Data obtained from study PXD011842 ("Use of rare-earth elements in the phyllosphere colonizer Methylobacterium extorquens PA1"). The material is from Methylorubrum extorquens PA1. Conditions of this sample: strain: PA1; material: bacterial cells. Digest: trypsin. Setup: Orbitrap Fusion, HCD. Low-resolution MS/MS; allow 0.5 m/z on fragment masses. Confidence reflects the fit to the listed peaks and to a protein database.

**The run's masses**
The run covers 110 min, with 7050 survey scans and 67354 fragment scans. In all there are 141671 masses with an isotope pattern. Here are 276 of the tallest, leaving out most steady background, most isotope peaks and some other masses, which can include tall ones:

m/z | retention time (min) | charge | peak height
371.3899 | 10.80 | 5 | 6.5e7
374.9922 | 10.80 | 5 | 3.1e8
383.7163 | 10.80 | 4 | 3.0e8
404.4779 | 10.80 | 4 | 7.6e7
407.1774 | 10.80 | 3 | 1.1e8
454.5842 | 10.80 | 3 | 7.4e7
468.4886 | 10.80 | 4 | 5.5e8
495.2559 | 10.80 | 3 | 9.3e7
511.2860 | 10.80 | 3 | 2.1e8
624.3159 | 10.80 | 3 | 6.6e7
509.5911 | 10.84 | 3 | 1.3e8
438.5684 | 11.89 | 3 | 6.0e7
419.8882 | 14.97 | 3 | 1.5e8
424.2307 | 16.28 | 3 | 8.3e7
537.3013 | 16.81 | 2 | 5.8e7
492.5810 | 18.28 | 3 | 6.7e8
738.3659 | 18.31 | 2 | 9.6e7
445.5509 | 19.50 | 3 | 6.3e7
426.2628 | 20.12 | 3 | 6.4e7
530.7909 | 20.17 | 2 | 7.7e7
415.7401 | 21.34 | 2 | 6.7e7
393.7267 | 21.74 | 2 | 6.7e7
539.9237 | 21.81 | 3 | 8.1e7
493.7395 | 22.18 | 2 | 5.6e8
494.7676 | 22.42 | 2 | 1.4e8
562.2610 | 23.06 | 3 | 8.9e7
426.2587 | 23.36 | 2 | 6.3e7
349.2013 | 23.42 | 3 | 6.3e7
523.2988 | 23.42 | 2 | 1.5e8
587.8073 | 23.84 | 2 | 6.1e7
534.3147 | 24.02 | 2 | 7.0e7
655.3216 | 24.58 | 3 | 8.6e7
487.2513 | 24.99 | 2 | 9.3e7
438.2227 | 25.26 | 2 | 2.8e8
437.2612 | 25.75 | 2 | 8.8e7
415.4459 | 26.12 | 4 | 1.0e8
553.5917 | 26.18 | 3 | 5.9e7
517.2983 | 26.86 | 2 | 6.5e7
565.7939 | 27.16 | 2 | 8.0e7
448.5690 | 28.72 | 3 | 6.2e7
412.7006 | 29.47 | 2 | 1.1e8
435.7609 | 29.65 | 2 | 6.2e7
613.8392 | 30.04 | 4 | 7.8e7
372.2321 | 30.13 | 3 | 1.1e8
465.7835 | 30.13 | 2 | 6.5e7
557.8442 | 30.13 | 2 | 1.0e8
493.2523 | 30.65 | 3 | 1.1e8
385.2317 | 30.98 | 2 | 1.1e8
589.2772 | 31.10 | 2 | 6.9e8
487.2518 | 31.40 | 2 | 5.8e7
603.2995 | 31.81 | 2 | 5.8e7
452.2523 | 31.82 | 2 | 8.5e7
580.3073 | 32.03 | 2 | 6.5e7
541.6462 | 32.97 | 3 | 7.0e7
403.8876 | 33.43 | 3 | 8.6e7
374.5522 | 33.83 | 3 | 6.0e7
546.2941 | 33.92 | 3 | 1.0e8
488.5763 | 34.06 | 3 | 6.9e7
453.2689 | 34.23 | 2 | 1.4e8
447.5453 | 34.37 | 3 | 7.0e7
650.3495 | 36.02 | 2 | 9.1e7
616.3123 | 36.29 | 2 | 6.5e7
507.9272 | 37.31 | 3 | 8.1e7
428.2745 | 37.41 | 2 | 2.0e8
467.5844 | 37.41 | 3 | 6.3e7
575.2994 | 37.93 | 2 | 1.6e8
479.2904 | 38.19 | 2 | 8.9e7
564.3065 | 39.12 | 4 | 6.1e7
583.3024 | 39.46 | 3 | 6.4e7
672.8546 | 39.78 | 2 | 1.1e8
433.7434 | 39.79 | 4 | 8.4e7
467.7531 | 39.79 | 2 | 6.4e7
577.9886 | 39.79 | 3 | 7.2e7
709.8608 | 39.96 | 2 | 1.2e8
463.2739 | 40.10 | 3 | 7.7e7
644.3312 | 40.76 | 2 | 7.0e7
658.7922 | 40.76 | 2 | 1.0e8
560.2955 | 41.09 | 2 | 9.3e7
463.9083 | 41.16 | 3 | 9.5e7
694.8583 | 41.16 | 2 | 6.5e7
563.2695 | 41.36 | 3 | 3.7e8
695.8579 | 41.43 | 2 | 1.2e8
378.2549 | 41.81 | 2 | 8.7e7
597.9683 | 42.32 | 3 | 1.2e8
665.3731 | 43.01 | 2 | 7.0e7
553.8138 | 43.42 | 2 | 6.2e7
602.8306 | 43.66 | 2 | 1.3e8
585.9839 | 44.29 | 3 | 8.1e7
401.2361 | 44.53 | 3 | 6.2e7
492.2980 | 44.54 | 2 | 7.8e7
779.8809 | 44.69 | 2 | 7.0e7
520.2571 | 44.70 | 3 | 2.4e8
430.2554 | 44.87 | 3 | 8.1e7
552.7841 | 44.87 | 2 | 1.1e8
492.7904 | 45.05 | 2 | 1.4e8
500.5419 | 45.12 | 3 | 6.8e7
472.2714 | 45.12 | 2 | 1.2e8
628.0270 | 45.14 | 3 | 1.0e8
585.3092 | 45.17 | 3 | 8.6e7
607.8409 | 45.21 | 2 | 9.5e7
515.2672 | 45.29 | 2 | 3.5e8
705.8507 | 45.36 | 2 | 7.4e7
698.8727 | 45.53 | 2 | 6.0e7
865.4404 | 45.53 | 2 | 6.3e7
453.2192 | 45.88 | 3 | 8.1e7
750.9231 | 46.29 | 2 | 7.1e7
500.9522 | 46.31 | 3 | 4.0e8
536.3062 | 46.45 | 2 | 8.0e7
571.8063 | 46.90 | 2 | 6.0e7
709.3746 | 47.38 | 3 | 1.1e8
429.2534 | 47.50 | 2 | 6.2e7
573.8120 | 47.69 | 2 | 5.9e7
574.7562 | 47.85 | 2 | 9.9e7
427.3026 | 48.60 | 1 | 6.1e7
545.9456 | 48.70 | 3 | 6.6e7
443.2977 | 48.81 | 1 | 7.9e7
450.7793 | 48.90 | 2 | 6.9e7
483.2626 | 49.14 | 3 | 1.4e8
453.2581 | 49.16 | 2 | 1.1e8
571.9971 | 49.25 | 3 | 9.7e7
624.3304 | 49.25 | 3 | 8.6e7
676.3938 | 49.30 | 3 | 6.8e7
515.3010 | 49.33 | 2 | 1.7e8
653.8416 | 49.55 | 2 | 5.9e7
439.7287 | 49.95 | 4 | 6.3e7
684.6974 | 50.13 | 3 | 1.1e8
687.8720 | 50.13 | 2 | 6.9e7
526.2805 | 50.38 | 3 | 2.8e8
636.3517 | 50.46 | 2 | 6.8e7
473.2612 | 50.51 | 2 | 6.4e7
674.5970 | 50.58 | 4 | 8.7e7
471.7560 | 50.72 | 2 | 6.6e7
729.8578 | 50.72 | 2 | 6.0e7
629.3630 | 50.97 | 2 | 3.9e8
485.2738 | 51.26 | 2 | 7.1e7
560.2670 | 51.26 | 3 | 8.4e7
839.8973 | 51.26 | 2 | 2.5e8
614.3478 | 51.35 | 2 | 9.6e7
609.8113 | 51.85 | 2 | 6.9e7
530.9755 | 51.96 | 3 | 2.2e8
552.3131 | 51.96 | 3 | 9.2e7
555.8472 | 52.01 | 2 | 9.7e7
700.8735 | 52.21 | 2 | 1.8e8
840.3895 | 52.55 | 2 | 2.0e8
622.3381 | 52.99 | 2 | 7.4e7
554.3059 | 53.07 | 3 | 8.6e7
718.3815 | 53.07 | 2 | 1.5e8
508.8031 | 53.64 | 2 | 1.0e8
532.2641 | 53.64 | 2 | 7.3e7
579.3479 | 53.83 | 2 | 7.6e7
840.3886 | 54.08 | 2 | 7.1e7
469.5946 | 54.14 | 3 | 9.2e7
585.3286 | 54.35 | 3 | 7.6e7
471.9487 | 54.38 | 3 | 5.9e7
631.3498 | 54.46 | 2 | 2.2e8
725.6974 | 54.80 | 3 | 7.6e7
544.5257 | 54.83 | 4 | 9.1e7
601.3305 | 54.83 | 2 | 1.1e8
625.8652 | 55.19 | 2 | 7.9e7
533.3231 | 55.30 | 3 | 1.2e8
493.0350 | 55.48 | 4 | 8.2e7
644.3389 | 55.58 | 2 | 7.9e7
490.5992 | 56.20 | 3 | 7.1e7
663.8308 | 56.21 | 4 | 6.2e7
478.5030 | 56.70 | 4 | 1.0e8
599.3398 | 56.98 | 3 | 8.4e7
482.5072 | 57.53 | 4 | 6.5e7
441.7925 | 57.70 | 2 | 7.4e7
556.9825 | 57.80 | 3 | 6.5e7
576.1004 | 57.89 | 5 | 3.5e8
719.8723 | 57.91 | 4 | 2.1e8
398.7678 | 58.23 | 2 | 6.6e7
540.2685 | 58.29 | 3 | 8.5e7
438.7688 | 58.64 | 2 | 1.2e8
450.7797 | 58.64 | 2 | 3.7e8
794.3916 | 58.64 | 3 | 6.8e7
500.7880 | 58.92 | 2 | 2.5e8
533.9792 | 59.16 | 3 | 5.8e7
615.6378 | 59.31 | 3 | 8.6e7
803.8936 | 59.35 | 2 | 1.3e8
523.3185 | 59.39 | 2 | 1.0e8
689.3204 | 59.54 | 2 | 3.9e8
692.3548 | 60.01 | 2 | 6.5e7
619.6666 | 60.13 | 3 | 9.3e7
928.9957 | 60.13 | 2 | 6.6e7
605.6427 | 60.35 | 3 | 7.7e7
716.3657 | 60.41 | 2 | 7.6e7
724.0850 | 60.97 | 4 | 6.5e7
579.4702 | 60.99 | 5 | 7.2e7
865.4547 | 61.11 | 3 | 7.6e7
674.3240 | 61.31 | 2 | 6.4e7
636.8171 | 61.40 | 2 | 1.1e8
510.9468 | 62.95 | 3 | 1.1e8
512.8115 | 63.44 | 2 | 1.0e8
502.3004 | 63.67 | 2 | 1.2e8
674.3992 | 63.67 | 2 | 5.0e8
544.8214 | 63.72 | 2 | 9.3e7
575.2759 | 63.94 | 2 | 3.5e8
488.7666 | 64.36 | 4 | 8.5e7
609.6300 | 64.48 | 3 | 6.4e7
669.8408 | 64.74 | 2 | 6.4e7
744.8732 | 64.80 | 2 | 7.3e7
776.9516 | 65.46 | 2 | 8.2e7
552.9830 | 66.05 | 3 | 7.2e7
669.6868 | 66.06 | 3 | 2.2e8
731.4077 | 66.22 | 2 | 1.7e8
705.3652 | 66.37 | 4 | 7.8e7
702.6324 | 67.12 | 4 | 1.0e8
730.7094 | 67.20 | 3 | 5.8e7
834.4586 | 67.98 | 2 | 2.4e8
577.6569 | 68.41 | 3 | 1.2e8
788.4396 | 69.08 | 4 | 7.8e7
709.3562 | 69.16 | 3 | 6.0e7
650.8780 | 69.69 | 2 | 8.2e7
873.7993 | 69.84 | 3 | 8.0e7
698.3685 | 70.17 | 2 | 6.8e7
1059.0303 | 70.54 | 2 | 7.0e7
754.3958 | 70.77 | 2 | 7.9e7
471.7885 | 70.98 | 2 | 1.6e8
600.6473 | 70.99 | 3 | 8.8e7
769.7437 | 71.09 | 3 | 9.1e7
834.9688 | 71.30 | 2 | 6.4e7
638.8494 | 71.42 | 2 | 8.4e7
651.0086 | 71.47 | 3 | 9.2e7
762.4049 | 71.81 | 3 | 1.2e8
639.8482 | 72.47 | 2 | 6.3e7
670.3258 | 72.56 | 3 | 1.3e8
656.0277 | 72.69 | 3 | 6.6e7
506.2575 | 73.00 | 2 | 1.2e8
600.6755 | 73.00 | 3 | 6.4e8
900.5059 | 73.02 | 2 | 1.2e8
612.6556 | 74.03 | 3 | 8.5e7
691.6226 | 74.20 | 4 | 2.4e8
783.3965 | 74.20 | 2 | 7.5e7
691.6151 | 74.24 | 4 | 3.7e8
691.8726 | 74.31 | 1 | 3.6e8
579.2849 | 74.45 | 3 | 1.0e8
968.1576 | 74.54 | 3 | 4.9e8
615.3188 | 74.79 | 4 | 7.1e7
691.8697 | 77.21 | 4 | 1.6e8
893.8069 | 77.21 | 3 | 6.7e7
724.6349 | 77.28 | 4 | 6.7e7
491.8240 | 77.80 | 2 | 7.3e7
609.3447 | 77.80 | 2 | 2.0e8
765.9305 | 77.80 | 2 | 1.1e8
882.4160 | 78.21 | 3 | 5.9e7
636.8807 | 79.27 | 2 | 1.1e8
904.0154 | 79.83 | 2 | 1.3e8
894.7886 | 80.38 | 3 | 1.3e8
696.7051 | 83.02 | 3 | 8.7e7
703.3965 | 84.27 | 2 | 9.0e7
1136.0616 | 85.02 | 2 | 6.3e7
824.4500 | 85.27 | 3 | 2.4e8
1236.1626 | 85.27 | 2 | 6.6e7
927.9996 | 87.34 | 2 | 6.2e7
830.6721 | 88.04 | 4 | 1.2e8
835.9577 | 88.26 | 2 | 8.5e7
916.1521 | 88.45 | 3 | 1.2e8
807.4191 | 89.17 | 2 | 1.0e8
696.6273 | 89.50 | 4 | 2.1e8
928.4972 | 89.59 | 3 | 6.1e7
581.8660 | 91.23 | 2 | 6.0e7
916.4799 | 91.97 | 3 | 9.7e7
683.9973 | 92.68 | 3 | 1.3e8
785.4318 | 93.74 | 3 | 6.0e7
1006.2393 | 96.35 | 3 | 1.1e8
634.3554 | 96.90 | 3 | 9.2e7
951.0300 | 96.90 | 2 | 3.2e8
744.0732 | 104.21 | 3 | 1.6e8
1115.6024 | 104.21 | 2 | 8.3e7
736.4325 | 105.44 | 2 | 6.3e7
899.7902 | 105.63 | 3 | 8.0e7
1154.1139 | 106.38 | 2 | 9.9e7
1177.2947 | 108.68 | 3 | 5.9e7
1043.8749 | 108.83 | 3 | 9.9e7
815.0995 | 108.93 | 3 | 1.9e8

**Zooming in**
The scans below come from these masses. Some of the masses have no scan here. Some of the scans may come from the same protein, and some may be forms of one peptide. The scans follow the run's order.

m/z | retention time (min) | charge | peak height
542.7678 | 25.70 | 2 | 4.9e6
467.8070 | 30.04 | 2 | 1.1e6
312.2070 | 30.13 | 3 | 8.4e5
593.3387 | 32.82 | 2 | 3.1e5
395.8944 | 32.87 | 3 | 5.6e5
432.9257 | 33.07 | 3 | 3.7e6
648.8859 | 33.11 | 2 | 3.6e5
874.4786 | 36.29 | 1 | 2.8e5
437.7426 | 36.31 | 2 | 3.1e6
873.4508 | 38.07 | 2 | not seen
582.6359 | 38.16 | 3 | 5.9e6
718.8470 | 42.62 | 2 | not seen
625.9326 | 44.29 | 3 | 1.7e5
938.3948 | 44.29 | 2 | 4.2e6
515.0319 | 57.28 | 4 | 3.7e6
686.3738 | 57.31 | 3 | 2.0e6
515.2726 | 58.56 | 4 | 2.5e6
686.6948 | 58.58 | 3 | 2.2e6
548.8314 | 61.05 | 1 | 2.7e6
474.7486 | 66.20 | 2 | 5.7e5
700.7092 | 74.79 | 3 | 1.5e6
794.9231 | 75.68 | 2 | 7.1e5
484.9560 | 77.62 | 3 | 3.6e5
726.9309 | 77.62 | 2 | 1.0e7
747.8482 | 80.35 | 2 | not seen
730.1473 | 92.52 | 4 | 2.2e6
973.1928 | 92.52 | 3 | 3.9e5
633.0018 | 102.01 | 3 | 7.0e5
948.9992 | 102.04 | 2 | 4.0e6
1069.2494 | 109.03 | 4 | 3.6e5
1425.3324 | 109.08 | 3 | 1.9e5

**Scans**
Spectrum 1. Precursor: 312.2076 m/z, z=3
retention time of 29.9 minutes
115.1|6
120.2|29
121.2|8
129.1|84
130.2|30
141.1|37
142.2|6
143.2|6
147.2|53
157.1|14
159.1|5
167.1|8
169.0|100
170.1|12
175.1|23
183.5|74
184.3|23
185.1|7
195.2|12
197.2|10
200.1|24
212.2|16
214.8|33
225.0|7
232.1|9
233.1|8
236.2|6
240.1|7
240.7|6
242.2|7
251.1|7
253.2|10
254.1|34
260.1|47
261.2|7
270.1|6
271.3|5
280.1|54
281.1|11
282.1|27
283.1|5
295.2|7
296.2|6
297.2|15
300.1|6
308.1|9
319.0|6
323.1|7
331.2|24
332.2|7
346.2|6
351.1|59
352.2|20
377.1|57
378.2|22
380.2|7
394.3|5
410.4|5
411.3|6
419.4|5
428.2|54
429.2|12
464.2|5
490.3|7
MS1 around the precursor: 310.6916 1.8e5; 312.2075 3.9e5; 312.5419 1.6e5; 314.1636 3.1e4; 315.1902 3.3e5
Assignments: y1 +K (147.2) | y2 +L (260.1) | y3 +A (331.2) | y4 +P (428.2) | y4^2 (214.8) | b2 +AK (200.1) | b3 +P (297.2) | b4 +P (394.3) | b5^2 +I (254.1) | y1-H2O (129.1) | y2-H2O (242.2) | y4 M+1 (429.2)
ID: AKPPIPALK
Estimated probability: 99%

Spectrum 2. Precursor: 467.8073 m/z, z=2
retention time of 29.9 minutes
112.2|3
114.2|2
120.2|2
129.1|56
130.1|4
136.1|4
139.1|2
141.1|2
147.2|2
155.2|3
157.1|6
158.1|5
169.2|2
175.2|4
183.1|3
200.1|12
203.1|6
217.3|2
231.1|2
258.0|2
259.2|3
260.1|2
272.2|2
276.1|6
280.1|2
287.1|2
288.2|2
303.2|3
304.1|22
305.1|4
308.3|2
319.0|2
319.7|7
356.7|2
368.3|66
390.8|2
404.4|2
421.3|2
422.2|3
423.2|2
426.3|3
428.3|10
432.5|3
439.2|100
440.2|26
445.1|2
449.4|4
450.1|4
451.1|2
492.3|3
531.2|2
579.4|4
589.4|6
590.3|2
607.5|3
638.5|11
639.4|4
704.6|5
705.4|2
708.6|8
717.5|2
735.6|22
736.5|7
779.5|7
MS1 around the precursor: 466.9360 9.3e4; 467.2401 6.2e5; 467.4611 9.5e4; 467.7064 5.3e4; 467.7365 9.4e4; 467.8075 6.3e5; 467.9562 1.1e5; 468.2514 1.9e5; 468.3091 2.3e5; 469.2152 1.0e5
The same neutral mass as scan 1, at another charge and at about the same time. Recurring here: that scan's b2, y1 and y4.
Assignments: y1 +K (147.2) | y4 +PAL (428.3) | y6 +PI (638.5) | y7 +P (735.6) | y7^2 (368.3) | b2 +AK (200.1) | y1-H2O (129.1) | b2-NH3 (183.1) | y6 M+1 (639.4) | y7 M+1 (736.5)
ID: AKPPIPALK
Estimated probability: 98%

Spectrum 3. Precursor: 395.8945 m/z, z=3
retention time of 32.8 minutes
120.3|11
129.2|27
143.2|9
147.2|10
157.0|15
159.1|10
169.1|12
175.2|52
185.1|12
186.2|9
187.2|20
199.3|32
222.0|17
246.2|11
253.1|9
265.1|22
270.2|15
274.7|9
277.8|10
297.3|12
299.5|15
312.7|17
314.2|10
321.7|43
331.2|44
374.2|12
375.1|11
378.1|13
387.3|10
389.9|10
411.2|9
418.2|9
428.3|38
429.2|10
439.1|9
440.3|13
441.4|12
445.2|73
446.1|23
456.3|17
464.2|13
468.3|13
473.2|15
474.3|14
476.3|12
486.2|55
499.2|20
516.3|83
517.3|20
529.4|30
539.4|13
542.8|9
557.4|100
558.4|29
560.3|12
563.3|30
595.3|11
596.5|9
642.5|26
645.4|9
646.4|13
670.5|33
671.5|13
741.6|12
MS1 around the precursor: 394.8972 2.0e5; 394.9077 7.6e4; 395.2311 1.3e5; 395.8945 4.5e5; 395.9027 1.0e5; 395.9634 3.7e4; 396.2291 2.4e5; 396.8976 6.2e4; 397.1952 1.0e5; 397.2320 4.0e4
Assignments: y1 +R (175.2) | y3 +GV (331.2) | y4 +N (445.2) | y5 +A (516.3) | y10^2 (542.8) | b5 (557.4) | b6 +I (670.5) | b8^2 +AN (428.3) | y3-NH3 (314.2) | b4-H2O (468.3) | a2 (187.2) | b4 or y9^2 (486.2) | y4 M+1 (446.1) | y5 M+1 (517.3) | b5 M+1 (558.4) | b6 M+1 (671.5)
ID: TLRDAIANGVR
Estimated probability: 99%

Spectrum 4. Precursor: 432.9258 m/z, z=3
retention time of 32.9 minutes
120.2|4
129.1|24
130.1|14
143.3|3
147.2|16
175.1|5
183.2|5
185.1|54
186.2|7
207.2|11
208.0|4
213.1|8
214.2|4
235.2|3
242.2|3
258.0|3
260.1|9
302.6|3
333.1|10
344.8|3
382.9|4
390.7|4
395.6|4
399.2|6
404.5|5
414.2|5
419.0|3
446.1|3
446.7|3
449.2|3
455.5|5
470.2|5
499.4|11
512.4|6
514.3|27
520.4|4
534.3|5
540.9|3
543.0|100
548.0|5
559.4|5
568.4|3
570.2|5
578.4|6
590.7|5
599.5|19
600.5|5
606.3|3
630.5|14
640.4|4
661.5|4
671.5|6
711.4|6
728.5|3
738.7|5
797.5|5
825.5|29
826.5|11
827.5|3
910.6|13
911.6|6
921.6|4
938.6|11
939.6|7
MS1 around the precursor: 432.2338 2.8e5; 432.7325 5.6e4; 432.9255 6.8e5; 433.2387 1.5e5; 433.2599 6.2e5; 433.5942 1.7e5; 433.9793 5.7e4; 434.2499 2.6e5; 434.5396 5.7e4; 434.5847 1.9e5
Assignments: y1 +K (147.2) | y2 +L (260.1) | y6 (671.5) | y9^2 +GIR (499.4) | y10^2 +S (543.0) | y11^2 +I (599.5) | b2 +VI (213.1) | y1-H2O (129.1) | a2 (185.1)
ID: VISGIRPEANLK
Estimated probability: 99%

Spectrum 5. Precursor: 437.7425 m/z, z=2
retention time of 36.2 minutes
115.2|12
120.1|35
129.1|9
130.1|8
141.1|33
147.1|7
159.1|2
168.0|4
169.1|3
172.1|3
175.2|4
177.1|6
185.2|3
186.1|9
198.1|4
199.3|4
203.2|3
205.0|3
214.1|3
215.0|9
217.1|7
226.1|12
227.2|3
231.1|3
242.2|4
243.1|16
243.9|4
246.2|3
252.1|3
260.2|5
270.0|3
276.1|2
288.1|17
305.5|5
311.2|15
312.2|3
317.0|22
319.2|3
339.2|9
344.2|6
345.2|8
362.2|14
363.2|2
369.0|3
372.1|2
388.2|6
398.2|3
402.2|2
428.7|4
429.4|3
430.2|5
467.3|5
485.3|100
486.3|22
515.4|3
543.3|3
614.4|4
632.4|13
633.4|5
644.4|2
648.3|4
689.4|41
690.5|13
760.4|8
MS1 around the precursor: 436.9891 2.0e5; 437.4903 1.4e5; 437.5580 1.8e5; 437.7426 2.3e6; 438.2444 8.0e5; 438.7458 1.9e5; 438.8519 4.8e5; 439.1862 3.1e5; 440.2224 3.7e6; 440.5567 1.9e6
Assignments: y1 +K (147.1) | y2 +I (260.2) | y4 +AG (388.2) | y5 +P (485.3) | y6 +F (632.4) | y7 +G (689.4) | y7^2 (345.2) | y8 +A (760.4) | b2 +GG (115.2) | b3 +A (186.1) | b4 +G (243.1) | y1-H2O (129.1) | y2-H2O (242.2) | b3-H2O (168.0) | b4-NH3 (226.1) | a5 (362.2) | immonium F (120.1) | y5 M+1 (486.3) | y6 M+1 (633.4) | y7 M+1 (690.5)
ID: GGAGFPAGIK
Estimated probability: 99%

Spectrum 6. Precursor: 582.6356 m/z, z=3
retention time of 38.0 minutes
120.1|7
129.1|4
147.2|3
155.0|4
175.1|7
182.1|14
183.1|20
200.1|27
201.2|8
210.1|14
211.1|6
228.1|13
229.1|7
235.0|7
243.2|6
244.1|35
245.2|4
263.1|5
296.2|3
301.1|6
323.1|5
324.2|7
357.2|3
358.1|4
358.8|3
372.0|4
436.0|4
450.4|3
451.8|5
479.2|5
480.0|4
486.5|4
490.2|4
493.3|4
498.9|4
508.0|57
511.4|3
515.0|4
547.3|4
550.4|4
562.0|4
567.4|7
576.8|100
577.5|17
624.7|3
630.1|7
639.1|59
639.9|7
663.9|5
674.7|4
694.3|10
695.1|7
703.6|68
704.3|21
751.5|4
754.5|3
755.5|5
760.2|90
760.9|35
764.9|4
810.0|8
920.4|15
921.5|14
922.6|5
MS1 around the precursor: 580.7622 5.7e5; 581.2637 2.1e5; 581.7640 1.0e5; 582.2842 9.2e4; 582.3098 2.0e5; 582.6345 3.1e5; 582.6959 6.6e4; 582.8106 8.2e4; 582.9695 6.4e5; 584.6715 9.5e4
Assignments: y1 +R (175.1) | y11^2 (508.0) | y13^2 +DF (639.1) | y14^2 +E (703.6) | y15^2 +I (760.2) | b2 +QV (228.1) | y14-H2O^2 (694.3) | b2-H2O (210.1) | a2 (200.1) | a6 (704.3) | precursor-H2O^3 (576.8) | immonium F (120.1)
ID: QVIEDFGGGTASGRPVR
Estimated probability: 99%

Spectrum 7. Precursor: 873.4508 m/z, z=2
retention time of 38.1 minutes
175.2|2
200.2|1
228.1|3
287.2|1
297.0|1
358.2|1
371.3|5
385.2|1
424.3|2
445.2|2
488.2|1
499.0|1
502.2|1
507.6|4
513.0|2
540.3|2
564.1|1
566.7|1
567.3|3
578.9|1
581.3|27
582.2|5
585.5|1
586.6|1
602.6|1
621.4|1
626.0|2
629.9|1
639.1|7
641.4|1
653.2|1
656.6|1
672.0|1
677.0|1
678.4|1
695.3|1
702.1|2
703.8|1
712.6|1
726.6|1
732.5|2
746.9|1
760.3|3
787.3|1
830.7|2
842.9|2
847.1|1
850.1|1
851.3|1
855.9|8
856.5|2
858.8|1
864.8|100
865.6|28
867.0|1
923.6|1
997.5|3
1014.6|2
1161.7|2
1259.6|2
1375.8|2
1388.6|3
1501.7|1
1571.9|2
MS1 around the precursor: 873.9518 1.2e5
The same neutral mass as scan 6, in a different charge state and at about the same time. The peaks in common include that scan's b2, y1 and y13^2.
Assignments: y1 +R (175.2) | y3 +PV (371.3) | y12 (1161.7) | y12^2 (581.3) | y13^2 +D (639.1) | b2 +QV (228.1) | b14 (1375.8) | b16 +PV (1571.9) | y11-NH3 (997.5) | y13-NH3 (1259.6) | y14-NH3 (1388.6) | b5-H2O (567.3) | precursor-H2O^2 (864.8)
ID: QVIEDFGGGTASGRPVR
Estimated probability: 90%

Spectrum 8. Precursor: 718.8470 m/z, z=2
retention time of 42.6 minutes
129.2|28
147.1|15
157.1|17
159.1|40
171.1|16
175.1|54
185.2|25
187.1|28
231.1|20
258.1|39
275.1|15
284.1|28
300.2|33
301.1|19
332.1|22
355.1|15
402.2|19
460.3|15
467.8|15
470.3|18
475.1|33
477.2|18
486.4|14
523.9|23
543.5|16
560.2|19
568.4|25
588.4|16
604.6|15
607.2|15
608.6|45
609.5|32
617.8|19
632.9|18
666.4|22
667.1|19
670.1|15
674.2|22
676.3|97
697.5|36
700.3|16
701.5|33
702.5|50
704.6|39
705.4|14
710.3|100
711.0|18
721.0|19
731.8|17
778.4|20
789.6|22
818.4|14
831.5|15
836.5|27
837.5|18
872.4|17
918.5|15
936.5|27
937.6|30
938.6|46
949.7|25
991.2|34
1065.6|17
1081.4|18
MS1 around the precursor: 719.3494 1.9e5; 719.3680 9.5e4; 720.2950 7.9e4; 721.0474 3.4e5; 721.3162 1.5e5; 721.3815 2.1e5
Assignments: y1 +K (147.1) | y2 +Q (275.1) | y4 +SD (477.2) | y6 +AQ (676.3) | y7 +L (789.6) | y8 +M(ox) (936.5) | b3 +WNT (402.2) | y8-H2O (918.5) | b2-NH3 (284.1) | precursor-H2O^2 (710.3)
ID: WNTVM(ox)LAQSDQK
Estimated probability: 99%

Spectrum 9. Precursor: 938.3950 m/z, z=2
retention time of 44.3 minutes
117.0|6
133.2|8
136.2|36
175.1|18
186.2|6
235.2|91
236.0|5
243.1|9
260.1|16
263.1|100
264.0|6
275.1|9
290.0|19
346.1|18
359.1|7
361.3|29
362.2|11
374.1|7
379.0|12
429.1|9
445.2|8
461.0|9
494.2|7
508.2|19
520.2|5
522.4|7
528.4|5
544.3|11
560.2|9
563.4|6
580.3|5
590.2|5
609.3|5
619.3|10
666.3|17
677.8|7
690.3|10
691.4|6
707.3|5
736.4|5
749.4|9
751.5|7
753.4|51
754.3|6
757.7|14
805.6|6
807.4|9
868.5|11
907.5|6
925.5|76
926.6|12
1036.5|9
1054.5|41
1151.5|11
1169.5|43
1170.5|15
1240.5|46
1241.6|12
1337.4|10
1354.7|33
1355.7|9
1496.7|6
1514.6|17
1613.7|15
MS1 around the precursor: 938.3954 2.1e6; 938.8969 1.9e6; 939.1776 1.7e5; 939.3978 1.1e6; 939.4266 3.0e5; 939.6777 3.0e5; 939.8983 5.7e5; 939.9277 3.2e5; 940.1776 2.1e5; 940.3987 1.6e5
Assignments: y1 +R (175.1) | y2 +D (290.0) | y3 +A (361.3) | y4 +F (508.2) | y5 +T (609.3) | y6 +G (666.3) | y7 +S (753.4) | y8 +D (868.5) | y9 +G (925.5) | y10 +E (1054.5) | y11 +D (1169.5) | y12 +A (1240.5) | y13 +N (1354.7) | y13^2 (677.8) | y14 +C(cam) (1514.6) | y14^2 (757.7) | y15 +V (1613.7) | y15^2 (807.4) | b2 +YV (263.1) | b4 +VC(cam) (522.4) | b6 +NA (707.3) | y7-NH3 (736.4) | y9-H2O (907.5) | y10-H2O (1036.5) | y11-H2O (1151.5) | y14-H2O (1496.7) | b5-NH3 (619.3) | b6-NH3 (690.3) | b7-NH3 (805.6) | a2 (235.2) | a4 (494.2) | y7 M+1 (754.3) | y9 M+1 (926.6) | y11 M+1 (1170.5) | y12 M+1 (1241.6) | y13 M+1 (1355.7)
ID: YVVC(cam)NADEGDSGTFADR
Estimated probability: 99%

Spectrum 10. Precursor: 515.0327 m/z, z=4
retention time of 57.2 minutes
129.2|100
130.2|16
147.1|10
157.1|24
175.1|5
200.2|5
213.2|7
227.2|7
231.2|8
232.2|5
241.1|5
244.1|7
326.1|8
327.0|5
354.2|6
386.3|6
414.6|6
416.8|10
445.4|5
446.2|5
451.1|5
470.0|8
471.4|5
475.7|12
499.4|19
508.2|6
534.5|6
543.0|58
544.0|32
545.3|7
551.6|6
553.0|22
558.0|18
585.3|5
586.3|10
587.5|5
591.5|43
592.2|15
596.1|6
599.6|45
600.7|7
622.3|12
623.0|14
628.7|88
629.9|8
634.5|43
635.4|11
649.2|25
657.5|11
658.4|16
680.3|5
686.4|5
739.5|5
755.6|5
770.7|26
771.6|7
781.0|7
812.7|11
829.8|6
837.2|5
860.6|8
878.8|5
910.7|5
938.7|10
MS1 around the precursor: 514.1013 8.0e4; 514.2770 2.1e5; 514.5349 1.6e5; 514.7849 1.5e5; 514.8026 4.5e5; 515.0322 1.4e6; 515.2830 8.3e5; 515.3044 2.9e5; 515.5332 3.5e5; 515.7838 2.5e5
Relative to scan 4, the neutral mass is about 760.35 Da heavier. The peaks in common include that scan's y1, y9^2, y10^2 and y11^2.
Assignments: y1 +K (147.1) | y4 +ANL (445.4) | y9^2 (499.4) | y10^2 +S (543.0) | y11^2 +I (599.6) | y12^2 +V (649.2) | y13^3 +K (475.7) | y14^2 +D (770.7) | y15^3 +M (558.0) | y16^3 +T (591.5) | y17^3 +E (634.5) | b2 +GV (157.1) | b8 (860.6) | a2 or y1-H2O (129.2)
ID: GVETMDKVISGIRPEANLK
Estimated probability: 99%

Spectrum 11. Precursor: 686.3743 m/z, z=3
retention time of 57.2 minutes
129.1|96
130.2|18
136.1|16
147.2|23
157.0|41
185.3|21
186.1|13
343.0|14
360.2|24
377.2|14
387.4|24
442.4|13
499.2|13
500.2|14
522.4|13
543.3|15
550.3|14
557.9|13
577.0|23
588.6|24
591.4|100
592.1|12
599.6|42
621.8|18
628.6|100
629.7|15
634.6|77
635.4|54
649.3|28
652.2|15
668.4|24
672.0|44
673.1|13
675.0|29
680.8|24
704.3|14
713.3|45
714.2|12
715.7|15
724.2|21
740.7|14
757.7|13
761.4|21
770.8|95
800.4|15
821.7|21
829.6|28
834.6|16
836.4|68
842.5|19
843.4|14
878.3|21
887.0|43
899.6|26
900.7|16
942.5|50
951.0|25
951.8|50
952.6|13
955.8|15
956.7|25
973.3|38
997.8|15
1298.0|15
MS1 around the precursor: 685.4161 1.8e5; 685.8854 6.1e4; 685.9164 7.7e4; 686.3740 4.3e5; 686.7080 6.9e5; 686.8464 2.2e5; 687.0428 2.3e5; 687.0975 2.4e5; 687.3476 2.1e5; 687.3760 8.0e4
The same neutral mass as scan 10, at another charge and at about the same time. Recurring here: scan 10's y1, y9^2, y11^2, y12^2, y14^2, y15^3, y16^3 and y17^3.
Assignments: y1 +K (147.2) | y9^2 (499.2) | y11^2 +IS (599.6) | y12^2 +V (649.3) | y13^2 +K (713.3) | y14^2 +D (770.8) | y15^2 +M (836.4) | y15^3 (557.9) | y16^3 +T (591.4) | y17^2 +E (951.0) | y17^3 (634.6) | b2 +GV (157.0) | b9 (973.3) | b16^2 (842.5) | b17^2 +N (899.6) | b18^2 +L (955.8) | b5-H2O (500.2) | b11-H2O^2 (550.3) | a2 or y1-H2O (129.1) | b7 or y14-H2O^2 (761.4)
ID: GVETMDKVISGIRPEANLK
Estimated probability: 99%

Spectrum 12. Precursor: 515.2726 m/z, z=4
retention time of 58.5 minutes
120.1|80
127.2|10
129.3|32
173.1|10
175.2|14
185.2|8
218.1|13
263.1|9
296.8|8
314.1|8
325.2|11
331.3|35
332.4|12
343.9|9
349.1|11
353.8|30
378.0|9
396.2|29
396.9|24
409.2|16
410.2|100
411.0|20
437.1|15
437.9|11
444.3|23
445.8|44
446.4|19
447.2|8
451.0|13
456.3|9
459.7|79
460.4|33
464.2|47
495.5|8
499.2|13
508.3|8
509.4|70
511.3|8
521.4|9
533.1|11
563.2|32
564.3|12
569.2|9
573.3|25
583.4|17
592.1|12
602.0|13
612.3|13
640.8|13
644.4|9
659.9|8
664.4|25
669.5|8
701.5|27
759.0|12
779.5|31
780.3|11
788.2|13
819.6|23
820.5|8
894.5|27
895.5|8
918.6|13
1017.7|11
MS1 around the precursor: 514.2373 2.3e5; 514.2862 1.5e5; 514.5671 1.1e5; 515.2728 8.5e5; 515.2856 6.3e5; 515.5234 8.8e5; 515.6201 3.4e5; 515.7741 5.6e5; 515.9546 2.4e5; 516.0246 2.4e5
Assignments: y2 +AK (218.1) | y3 +M (349.1) | y3^2 (175.2) | y4 +D (464.2) | y5 +V (563.2) | y6 +T (664.4) | y7 +D (779.5) | y8 +D (894.5) | y9^2 +F (521.4) | y19^3 (644.4) | b6^2 (296.8) | b7^2 +G (325.2) | b8^2 +G (353.8) | b9 +I (819.6) | b9^2 (410.2) | b10 +V (918.6) | b10^2 (459.7) | b11 +V (1017.7) | b11^2 (509.4) | b13^2 +FD (640.8) | y1-H2O (129.3) | y3-H2O (331.3) | b10-H2O^2 (451.0) | precursor-H2O^4 (511.3) | immonium F (120.1) | y5 M+1 (564.3) | y7 M+1 (780.3) | b9 M+1 (820.5) | y8 M+1 (895.5)
ID: KGLVGHGGIVVFDDTVDMAK
Estimated probability: 99%

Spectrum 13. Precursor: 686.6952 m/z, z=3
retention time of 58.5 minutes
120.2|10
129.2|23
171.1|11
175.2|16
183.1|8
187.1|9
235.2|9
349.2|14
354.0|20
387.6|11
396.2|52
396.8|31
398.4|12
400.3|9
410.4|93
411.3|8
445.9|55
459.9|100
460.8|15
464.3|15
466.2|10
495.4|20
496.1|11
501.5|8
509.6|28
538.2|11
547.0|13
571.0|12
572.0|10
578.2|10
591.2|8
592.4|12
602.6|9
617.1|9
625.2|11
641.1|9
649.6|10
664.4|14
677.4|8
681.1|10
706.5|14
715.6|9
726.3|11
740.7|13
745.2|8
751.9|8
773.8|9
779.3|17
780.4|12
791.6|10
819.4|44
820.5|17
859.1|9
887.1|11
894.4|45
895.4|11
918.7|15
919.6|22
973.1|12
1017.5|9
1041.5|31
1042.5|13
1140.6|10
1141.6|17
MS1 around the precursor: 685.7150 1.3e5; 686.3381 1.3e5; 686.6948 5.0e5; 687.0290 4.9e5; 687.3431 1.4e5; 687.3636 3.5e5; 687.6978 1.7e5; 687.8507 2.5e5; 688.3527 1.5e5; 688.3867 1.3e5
The same neutral mass as scan 12, at another charge and at about the same time. The peaks in common include that scan's b11, b11^2, y3, y3^2, y4, y6, y7 and y8.
Assignments: y3 +MAK (349.2) | y3^2 (175.2) | y4 +D (464.3) | y6 +TV (664.4) | y7 +D (779.3) | y8 +D (894.4) | y9 +F (1041.5) | y10 +V (1140.6) | b4 (398.4) | b6 +GH (592.4) | b7 +G (649.6) | b8 +G (706.5) | b8^2 (354.0) | b9 +I (819.4) | b9^2 (410.4) | b10 +V (918.7) | b10^2 (459.9) | b11 +V (1017.5) | b11^2 (509.6) | y1-H2O (129.2) | a9 (791.6) | y10^2 or b17^3 (571.0) | precursor-H2O^3 (681.1) | immonium F (120.2) | b9 M+1 (820.5) | y8 M+1 (895.4) | y9 M+1 (1042.5)
ID: KGLVGHGGIVVFDDTVDMAK
Estimated probability: 99%

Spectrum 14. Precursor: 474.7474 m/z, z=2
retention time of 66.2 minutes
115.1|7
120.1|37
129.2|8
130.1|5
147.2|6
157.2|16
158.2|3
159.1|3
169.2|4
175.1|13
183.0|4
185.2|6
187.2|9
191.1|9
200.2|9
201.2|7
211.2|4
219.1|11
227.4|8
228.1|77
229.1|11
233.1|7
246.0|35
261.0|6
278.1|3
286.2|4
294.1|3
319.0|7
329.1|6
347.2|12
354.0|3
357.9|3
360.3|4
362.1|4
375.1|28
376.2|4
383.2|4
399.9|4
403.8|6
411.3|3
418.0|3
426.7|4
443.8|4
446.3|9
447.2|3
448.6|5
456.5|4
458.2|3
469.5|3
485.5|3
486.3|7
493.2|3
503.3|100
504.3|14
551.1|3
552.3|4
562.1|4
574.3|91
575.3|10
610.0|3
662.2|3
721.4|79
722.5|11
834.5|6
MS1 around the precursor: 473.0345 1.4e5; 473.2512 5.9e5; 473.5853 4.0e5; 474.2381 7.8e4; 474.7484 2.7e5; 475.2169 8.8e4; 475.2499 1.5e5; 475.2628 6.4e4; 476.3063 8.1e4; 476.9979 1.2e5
Assignments: y1 +R (175.1) | y2 +A (246.0) | y5 +GAE (503.3) | y6 +A (574.3) | y7 +F (721.4) | y8 +I (834.5) | b1 +(carb)-A (115.1) | b2 +I (228.1) | y1-H2O (157.2) | a2 (200.2) | a3 (347.2) | y3 or b3 (375.1) | y4 or b4 (446.3) | immonium F (120.1) | y5 M+1 (504.3) | y6 M+1 (575.3) | y7 M+1 (722.5)
ID: (carb)-AIFAGAEAR
Estimated probability: 85%

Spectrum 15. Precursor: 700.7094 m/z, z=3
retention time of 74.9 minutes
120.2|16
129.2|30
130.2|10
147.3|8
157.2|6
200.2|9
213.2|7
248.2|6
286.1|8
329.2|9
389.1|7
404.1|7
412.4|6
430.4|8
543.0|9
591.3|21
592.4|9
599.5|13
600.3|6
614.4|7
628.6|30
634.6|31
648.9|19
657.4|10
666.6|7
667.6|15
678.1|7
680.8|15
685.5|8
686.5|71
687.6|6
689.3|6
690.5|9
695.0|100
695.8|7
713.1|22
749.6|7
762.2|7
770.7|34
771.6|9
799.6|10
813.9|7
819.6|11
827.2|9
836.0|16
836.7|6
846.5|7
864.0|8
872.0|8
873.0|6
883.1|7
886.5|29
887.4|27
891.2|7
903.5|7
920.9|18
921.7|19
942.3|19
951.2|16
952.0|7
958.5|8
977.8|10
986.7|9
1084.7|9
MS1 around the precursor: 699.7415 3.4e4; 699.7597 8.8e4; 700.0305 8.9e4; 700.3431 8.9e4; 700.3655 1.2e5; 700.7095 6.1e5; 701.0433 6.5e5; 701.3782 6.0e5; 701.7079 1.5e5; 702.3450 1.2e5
Relative to scan 10, the neutral mass is about 43.00 Da heavier. The peaks in common include that scan's y1, y10^2, y11^2, y12^2, y14^2 and y17^3. Shifted by that mass: scan 10's b2 to 200.2, b8 to 903.5.
Assignments: y1 +K (147.3) | y10 (1084.7) | y10^2 (543.0) | y11^2 +I (599.5) | y12^2 +V (648.9) | y13^2 +K (713.1) | y14^2 +D (770.7) | y15^2 +M (836.0) | y16^2 +T (886.5) | y17^2 +E (951.2) | y17^3 (634.6) | y18^3 +V (667.6) | b2 +(carb)-GV (200.2) | b3 +E (329.2) | b8 (903.5) | b16^2 (864.0) | b17^2 +N (920.9) | b18^2 +L (977.8) | y1-H2O (129.2) | y17-H2O^2 (942.3) | b15-H2O^2 (819.6) | b12-H2O^2 or y17-H2O^3 (628.6) | precursor-H2O^3 (695.0)
ID: (carb)-GVETMDKVISGIRPEANLK
Estimated probability: 80%

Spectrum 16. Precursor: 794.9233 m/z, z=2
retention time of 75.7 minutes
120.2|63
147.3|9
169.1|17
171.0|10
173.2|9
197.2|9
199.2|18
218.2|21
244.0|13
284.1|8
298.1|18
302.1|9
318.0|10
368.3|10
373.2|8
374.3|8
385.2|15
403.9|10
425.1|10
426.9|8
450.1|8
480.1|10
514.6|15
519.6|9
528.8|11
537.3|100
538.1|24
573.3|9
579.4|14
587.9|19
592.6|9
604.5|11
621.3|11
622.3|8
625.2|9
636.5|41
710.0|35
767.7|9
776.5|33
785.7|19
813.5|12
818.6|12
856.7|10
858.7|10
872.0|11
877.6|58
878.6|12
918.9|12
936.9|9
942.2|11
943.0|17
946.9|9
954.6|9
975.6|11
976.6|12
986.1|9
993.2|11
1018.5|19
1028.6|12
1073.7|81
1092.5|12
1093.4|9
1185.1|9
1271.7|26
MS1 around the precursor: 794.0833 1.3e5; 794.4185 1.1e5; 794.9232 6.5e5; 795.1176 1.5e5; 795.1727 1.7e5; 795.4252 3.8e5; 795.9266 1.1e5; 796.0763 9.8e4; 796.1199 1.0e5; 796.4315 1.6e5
Assignments: y1 +K (147.3) | y2 +A (218.2) | y8 (776.5) | y9 +T (877.6) | y10 +V (976.6) | y11 +P (1073.7) | y11^2 (537.3) | y12^2 +T (587.9) | y13 +P (1271.7) | y13^2 (636.5) | y14^2 +F (710.0) | b8 (813.5) | immonium F (120.2) | y9 M+1 (878.6)
ID: IGFPTPVTGPFGAEAK
Estimated probability: 99%

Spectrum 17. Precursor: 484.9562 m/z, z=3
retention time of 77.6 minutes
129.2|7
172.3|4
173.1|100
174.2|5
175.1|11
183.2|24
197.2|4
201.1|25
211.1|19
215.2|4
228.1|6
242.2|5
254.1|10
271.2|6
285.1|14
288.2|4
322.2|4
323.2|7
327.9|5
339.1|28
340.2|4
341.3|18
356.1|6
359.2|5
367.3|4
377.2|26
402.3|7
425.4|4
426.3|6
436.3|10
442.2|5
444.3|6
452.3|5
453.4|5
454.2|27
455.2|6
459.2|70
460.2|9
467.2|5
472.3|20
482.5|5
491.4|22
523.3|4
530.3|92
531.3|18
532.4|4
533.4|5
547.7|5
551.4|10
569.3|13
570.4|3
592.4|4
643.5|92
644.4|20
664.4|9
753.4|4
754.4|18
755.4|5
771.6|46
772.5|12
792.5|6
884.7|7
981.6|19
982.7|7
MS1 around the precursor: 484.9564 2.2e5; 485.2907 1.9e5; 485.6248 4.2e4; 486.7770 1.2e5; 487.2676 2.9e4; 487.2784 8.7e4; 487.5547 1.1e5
Assignments: y1 +R (175.1) | y2 +I (288.2) | y3 +N (402.3) | y4 +G (459.2) | y5 +A (530.3) | y6 +L (643.5) | y6^2 (322.2) | y7 +Q (771.6) | y8 +I (884.7) | y9 +P (981.6) | y9^2 (491.4) | b2 +SL (201.1) | b4 +GT (359.2) | b5 +L (472.3) | b6 +P (569.3) | y2-NH3 (271.2) | y7-NH3 (754.4) | b2-H2O (183.2) | b4-H2O (341.3) | b5-H2O (454.2) | b6-H2O (551.4) | b7-H2O (664.4) | a2 (173.1) | a5 (444.3) | b5-H2O M+1 (455.2) | y4 M+1 (460.2) | y5 M+1 (531.3) | b6 M+1 (570.4) | y6 M+1 (644.4) | y7-NH3 M+1 (755.4) | y7 M+1 (772.5) | y9 M+1 (982.7)
ID: SLGTLPIQLAGNIR
Estimated probability: 99%

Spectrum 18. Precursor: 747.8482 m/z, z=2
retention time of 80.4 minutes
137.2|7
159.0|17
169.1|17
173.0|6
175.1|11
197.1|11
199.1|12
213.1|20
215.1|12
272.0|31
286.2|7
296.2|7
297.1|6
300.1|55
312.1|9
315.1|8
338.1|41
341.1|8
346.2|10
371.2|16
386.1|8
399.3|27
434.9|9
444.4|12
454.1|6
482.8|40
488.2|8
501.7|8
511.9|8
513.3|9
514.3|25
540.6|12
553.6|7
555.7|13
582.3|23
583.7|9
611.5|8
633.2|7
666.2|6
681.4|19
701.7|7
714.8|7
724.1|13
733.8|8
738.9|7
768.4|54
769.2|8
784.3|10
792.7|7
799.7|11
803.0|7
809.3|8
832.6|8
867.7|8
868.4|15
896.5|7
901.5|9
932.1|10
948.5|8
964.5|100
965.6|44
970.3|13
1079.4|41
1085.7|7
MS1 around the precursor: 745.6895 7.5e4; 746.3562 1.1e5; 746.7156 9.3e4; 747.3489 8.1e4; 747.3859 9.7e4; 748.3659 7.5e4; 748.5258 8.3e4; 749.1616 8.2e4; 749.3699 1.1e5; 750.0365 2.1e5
Assignments: y1 +R (175.1) | y2 +Y (338.1) | y4 +ED (582.3) | y5 +V (681.4) | y6 +S (768.4) | y8 +PV (964.5) | y8^2 (482.8) | y9 +D (1079.4) | b4-NH3 (399.3) | b5-H2O (513.3) | precursor-H2O^2 (738.9) | y6 M+1 (769.2) | y8 M+1 (965.6)
ID: C(cam)GVVDPVSVEDYR
Estimated probability: 99%

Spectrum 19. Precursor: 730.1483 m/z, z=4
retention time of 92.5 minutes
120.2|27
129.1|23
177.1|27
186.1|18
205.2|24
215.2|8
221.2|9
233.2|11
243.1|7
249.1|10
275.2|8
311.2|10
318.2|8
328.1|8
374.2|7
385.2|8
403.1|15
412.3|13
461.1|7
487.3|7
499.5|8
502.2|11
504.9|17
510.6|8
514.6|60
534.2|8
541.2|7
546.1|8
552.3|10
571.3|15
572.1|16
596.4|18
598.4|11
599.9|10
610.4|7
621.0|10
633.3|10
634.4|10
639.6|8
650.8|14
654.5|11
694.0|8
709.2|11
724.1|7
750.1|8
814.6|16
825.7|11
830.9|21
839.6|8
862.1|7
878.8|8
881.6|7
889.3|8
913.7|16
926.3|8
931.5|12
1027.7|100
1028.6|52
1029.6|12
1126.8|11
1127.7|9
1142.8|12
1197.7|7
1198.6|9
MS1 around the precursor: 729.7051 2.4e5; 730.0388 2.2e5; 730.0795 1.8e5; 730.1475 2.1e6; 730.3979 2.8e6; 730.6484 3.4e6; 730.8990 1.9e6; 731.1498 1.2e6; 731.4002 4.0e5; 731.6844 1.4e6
Assignments: y3 +GAK (275.2) | y4 +H (412.3) | y5 +E (541.2) | y6 +L (654.5) | y6^2 (328.1) | y10 (1126.8) | y11 +A (1197.7) | y15^2 (839.6) | y16^2 +V (889.3) | b2 +GF (205.2) | b3 +L (318.2) | b8 (814.6) | b9 +V (913.7) | b11^2 +NN (571.3) | b12^2 +V (621.0) | b10^2 or y9^2 (514.6) | b10 or y9 (1027.7) | immonium F (120.2) | y10 M+1 (1127.7)
ID: GFLGKPTLVNNVMTFTAVPYILEHGAK
Estimated probability: 99%

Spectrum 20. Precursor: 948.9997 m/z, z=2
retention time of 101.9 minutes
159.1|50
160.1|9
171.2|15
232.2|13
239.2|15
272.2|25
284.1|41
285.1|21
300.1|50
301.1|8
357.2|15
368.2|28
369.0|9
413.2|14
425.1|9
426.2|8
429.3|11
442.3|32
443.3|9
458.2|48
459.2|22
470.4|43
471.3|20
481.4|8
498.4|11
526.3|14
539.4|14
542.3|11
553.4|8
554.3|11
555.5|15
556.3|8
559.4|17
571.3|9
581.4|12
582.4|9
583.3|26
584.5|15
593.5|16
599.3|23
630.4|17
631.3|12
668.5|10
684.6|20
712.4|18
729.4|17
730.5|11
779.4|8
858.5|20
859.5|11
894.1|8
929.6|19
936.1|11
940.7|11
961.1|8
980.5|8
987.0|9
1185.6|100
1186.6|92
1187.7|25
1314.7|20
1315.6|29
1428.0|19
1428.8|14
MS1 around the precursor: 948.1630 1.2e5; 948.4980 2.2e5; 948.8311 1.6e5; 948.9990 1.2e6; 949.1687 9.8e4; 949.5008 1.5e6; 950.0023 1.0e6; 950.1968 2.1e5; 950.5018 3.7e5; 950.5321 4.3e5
Assignments: y2 +GR (232.2) | y4 +PE (458.2) | y5 +T (559.4) | y6 +A (630.4) | y7 +V (729.4) | y8 +E (858.5) | y11 +PMV (1185.6) | y11^2 (593.5) | y12 +E (1314.7) | b2 +GL (171.2) | b3 +L (284.1) | b4 +W (470.4) | b5 +L (583.3) | b6 +E (712.4) | y5-NH3 (542.3) | a4 (442.3) | a5 (555.5) | immonium W (159.1) | y8 M+1 (859.5) | y11 M+1 (1186.6)
ID: GLLWLEPMVEVATPEGR
Estimated probability: 99%

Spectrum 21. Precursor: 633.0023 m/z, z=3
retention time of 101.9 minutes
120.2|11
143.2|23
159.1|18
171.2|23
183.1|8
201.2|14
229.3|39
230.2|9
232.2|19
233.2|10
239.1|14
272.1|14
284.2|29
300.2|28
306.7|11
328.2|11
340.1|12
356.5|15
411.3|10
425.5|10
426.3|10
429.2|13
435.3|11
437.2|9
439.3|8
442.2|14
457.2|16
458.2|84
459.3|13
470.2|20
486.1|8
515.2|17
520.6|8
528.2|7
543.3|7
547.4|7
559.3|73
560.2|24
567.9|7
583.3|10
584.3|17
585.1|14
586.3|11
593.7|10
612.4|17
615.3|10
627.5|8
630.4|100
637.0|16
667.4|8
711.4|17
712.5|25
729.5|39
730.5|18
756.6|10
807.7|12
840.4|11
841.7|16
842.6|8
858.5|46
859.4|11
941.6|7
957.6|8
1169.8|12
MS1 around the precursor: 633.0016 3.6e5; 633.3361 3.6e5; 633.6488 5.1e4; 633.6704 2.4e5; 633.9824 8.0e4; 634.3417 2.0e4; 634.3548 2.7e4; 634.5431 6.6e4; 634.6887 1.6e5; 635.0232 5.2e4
The same neutral mass as scan 20, in a different charge state and at about the same time. Recurring here: scan 20's b5, b6, y2, y4, y5, y6, y7 and y8.
Assignments: y2 +GR (232.2) | y4 +PE (458.2) | y5 +T (559.3) | y6 +A (630.4) | y7 +V (729.5) | y8 +E (858.5) | y9 +V (957.6) | y14^2 (807.7) | b2 +GL (171.2) | b3 +L (284.2) | b5 +WL (583.3) | b6 +E (712.5) | b9^2 +PMV (520.6) | y6-H2O (612.4) | y8-H2O (840.4) | a2 (143.2) | y7-H2O or b13-H2O^2 (711.4) | immonium W (159.1) | y4 M+1 (459.3) | y5 M+1 (560.2) | y7 M+1 (730.5) | y8 M+1 (859.4)
ID: GLLWLEPMVEVATPEGR
Estimated probability: 99%

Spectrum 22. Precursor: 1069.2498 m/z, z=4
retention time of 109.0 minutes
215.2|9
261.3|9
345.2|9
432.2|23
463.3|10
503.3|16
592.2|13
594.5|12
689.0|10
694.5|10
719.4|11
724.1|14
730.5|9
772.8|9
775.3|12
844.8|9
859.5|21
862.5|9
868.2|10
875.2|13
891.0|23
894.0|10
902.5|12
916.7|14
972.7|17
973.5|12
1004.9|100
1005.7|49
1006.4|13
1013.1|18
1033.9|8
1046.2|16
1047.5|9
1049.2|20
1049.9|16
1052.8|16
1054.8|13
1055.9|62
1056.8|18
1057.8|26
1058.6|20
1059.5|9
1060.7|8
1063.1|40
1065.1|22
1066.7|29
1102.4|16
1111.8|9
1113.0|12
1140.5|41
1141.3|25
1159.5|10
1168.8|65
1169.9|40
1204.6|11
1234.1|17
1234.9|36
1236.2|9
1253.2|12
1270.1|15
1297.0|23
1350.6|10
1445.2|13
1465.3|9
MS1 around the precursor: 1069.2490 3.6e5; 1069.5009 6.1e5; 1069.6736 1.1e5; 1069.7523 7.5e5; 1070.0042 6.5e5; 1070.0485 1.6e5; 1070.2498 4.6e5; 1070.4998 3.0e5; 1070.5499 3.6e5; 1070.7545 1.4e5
Assignments: y17^2 (1004.9) | y19^2 +LT (1111.8) | y20^2 +G (1140.5) | y21^2 +G (1168.8) | y22^2 +M (1234.1) | y23^2 +A (1270.1) | b6 (730.5) | b7 +E (859.5) | b10 +IMT (1204.6) | b24^2 (1297.0) | precursor-H2O^4 (1065.1)
ID: LVEDLC(cam)EIMTDGSLC(cam)AMGGLTPMPVMSAITNFPEDFRR
Estimated probability: 90%

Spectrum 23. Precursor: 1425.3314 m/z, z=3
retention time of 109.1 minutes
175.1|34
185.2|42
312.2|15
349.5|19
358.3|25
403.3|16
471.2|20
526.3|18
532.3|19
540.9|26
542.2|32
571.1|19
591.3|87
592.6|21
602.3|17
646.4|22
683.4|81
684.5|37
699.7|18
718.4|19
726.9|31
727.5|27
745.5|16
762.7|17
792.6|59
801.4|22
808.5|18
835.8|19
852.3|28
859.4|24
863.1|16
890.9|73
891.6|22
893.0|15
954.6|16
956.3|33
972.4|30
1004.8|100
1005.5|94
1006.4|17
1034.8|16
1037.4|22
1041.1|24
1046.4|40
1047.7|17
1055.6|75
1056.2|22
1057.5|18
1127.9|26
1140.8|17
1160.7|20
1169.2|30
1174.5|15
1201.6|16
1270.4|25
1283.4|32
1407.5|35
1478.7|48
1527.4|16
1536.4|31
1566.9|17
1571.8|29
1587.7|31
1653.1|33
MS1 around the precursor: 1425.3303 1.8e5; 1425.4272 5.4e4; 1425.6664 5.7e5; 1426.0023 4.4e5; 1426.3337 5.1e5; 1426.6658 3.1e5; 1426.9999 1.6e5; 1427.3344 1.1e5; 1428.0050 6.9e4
Assignments: y1 +R (175.1) | y8^2 (540.9) | y9^2 +T (591.3) | y11^2 +AI (683.4) | y12^2 +S (726.9) | y13^2 +M (792.6) | y16^2 +MPV (956.3) | y17^2 +P (1004.8) | b7 (859.4) | b8 +I (972.4) | y6-H2O (801.4) | a2 (185.2)
ID: LVEDLC(cam)EIMTDGSLC(cam)AMGGLTPMPVMSAITNFPEDFRR
Estimated probability: 90%

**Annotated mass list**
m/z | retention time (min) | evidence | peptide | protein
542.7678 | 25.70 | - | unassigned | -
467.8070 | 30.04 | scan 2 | AKPPIPALK | Formate dehydrogenase (A0AAX3WHX1)
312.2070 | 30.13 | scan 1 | AKPPIPALK | Formate dehydrogenase (A0AAX3WHX1)
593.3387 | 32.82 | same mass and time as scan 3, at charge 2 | TLRDAIANGVR | Formate dehydrogenase (A0AAX3WHX1)
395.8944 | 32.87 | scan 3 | TLRDAIANGVR | Formate dehydrogenase (A0AAX3WHX1)
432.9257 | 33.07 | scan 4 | VISGIRPEANLK | Formate dehydrogenase (A0AAX3WHX1)
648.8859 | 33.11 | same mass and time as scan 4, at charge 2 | VISGIRPEANLK | Formate dehydrogenase (A0AAX3WHX1)
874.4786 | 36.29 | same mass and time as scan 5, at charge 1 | GGAGFPAGIK | Formate dehydrogenase (A0AAX3WHX1)
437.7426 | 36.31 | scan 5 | GGAGFPAGIK | Formate dehydrogenase (A0AAX3WHX1)
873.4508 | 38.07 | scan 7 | QVIEDFGGGTASGRPVR | Formate dehydrogenase (A0AAX3WHX1)
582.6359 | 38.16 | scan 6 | QVIEDFGGGTASGRPVR | Formate dehydrogenase (A0AAX3WHX1)
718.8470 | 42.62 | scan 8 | WNTVM(ox)LAQSDQK | Formate dehydrogenase (A0AAX3WHX1)
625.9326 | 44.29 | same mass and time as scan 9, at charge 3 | YVVC(cam)NADEGDSGTFADR | Formate dehydrogenase (A0AAX3WHX1)
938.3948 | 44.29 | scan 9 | YVVC(cam)NADEGDSGTFADR | Formate dehydrogenase (A0AAX3WHX1)
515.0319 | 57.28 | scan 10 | GVETMDKVISGIRPEANLK | Formate dehydrogenase (A0AAX3WHX1)
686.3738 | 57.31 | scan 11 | GVETMDKVISGIRPEANLK | Formate dehydrogenase (A0AAX3WHX1)
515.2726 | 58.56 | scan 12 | KGLVGHGGIVVFDDTVDMAK | Formate dehydrogenase (A0AAX3WHX1)
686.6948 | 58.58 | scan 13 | KGLVGHGGIVVFDDTVDMAK | Formate dehydrogenase (A0AAX3WHX1)
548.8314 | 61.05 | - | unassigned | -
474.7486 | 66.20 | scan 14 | (carb)-AIFAGAEAR | Formate dehydrogenase (A0AAX3WHX1)
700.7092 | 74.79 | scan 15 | (carb)-GVETMDKVISGIRPEANLK (uncertain) | Formate dehydrogenase (A0AAX3WHX1), if the peptide is right
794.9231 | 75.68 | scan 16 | IGFPTPVTGPFGAEAK | ABC transporter substrate-binding protein (A0A2N9AVN4)
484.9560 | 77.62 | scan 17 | SLGTLPIQLAGNIR | Formate dehydrogenase (A0AAX3WHX1)
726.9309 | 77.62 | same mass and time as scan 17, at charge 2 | SLGTLPIQLAGNIR | Formate dehydrogenase (A0AAX3WHX1)
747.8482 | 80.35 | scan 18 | C(cam)GVVDPVSVEDYR | Formate dehydrogenase (A0AAX3WHX1)
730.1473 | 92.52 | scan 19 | GFLGKPTLVNNVMTFTAVPYILEHGAK | Formate dehydrogenase (A0AAX3WHX1)
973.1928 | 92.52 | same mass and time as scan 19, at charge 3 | GFLGKPTLVNNVMTFTAVPYILEHGAK | Formate dehydrogenase (A0AAX3WHX1)
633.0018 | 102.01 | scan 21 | GLLWLEPMVEVATPEGR | Formate dehydrogenase (A0AAX3WHX1)
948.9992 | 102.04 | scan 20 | GLLWLEPMVEVATPEGR | Formate dehydrogenase (A0AAX3WHX1)
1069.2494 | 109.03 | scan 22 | LVEDLC(cam)EIMTDGSLC(cam)AMGGLTPMPVMSAITNFPEDFRR | Formate dehydrogenase (A0AAX3WHX1)
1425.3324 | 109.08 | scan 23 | LVEDLC(cam)EIMTDGSLC(cam)AMGGLTPMPVMSAITNFPEDFRR | Formate dehydrogenase (A0AAX3WHX1)

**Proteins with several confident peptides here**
- Scans 1, 2, 3, 4, 5, 6, 7, 8, 9, 10, 11, 12, 13, 14, 17, 18, 19, 20, 21, 22 and 23: 15 peptides of Formate dehydrogenase (KEC54_25360, A0AAX3WHX1, Methylorubrum extorquens). These scans cover residues 24-32, 45-61, 110-122, 154-192, 232-242, 289-324, 334-347, 362-378, 408-427 and 454-510 of its 519 residues. Scan 15 may belong here too.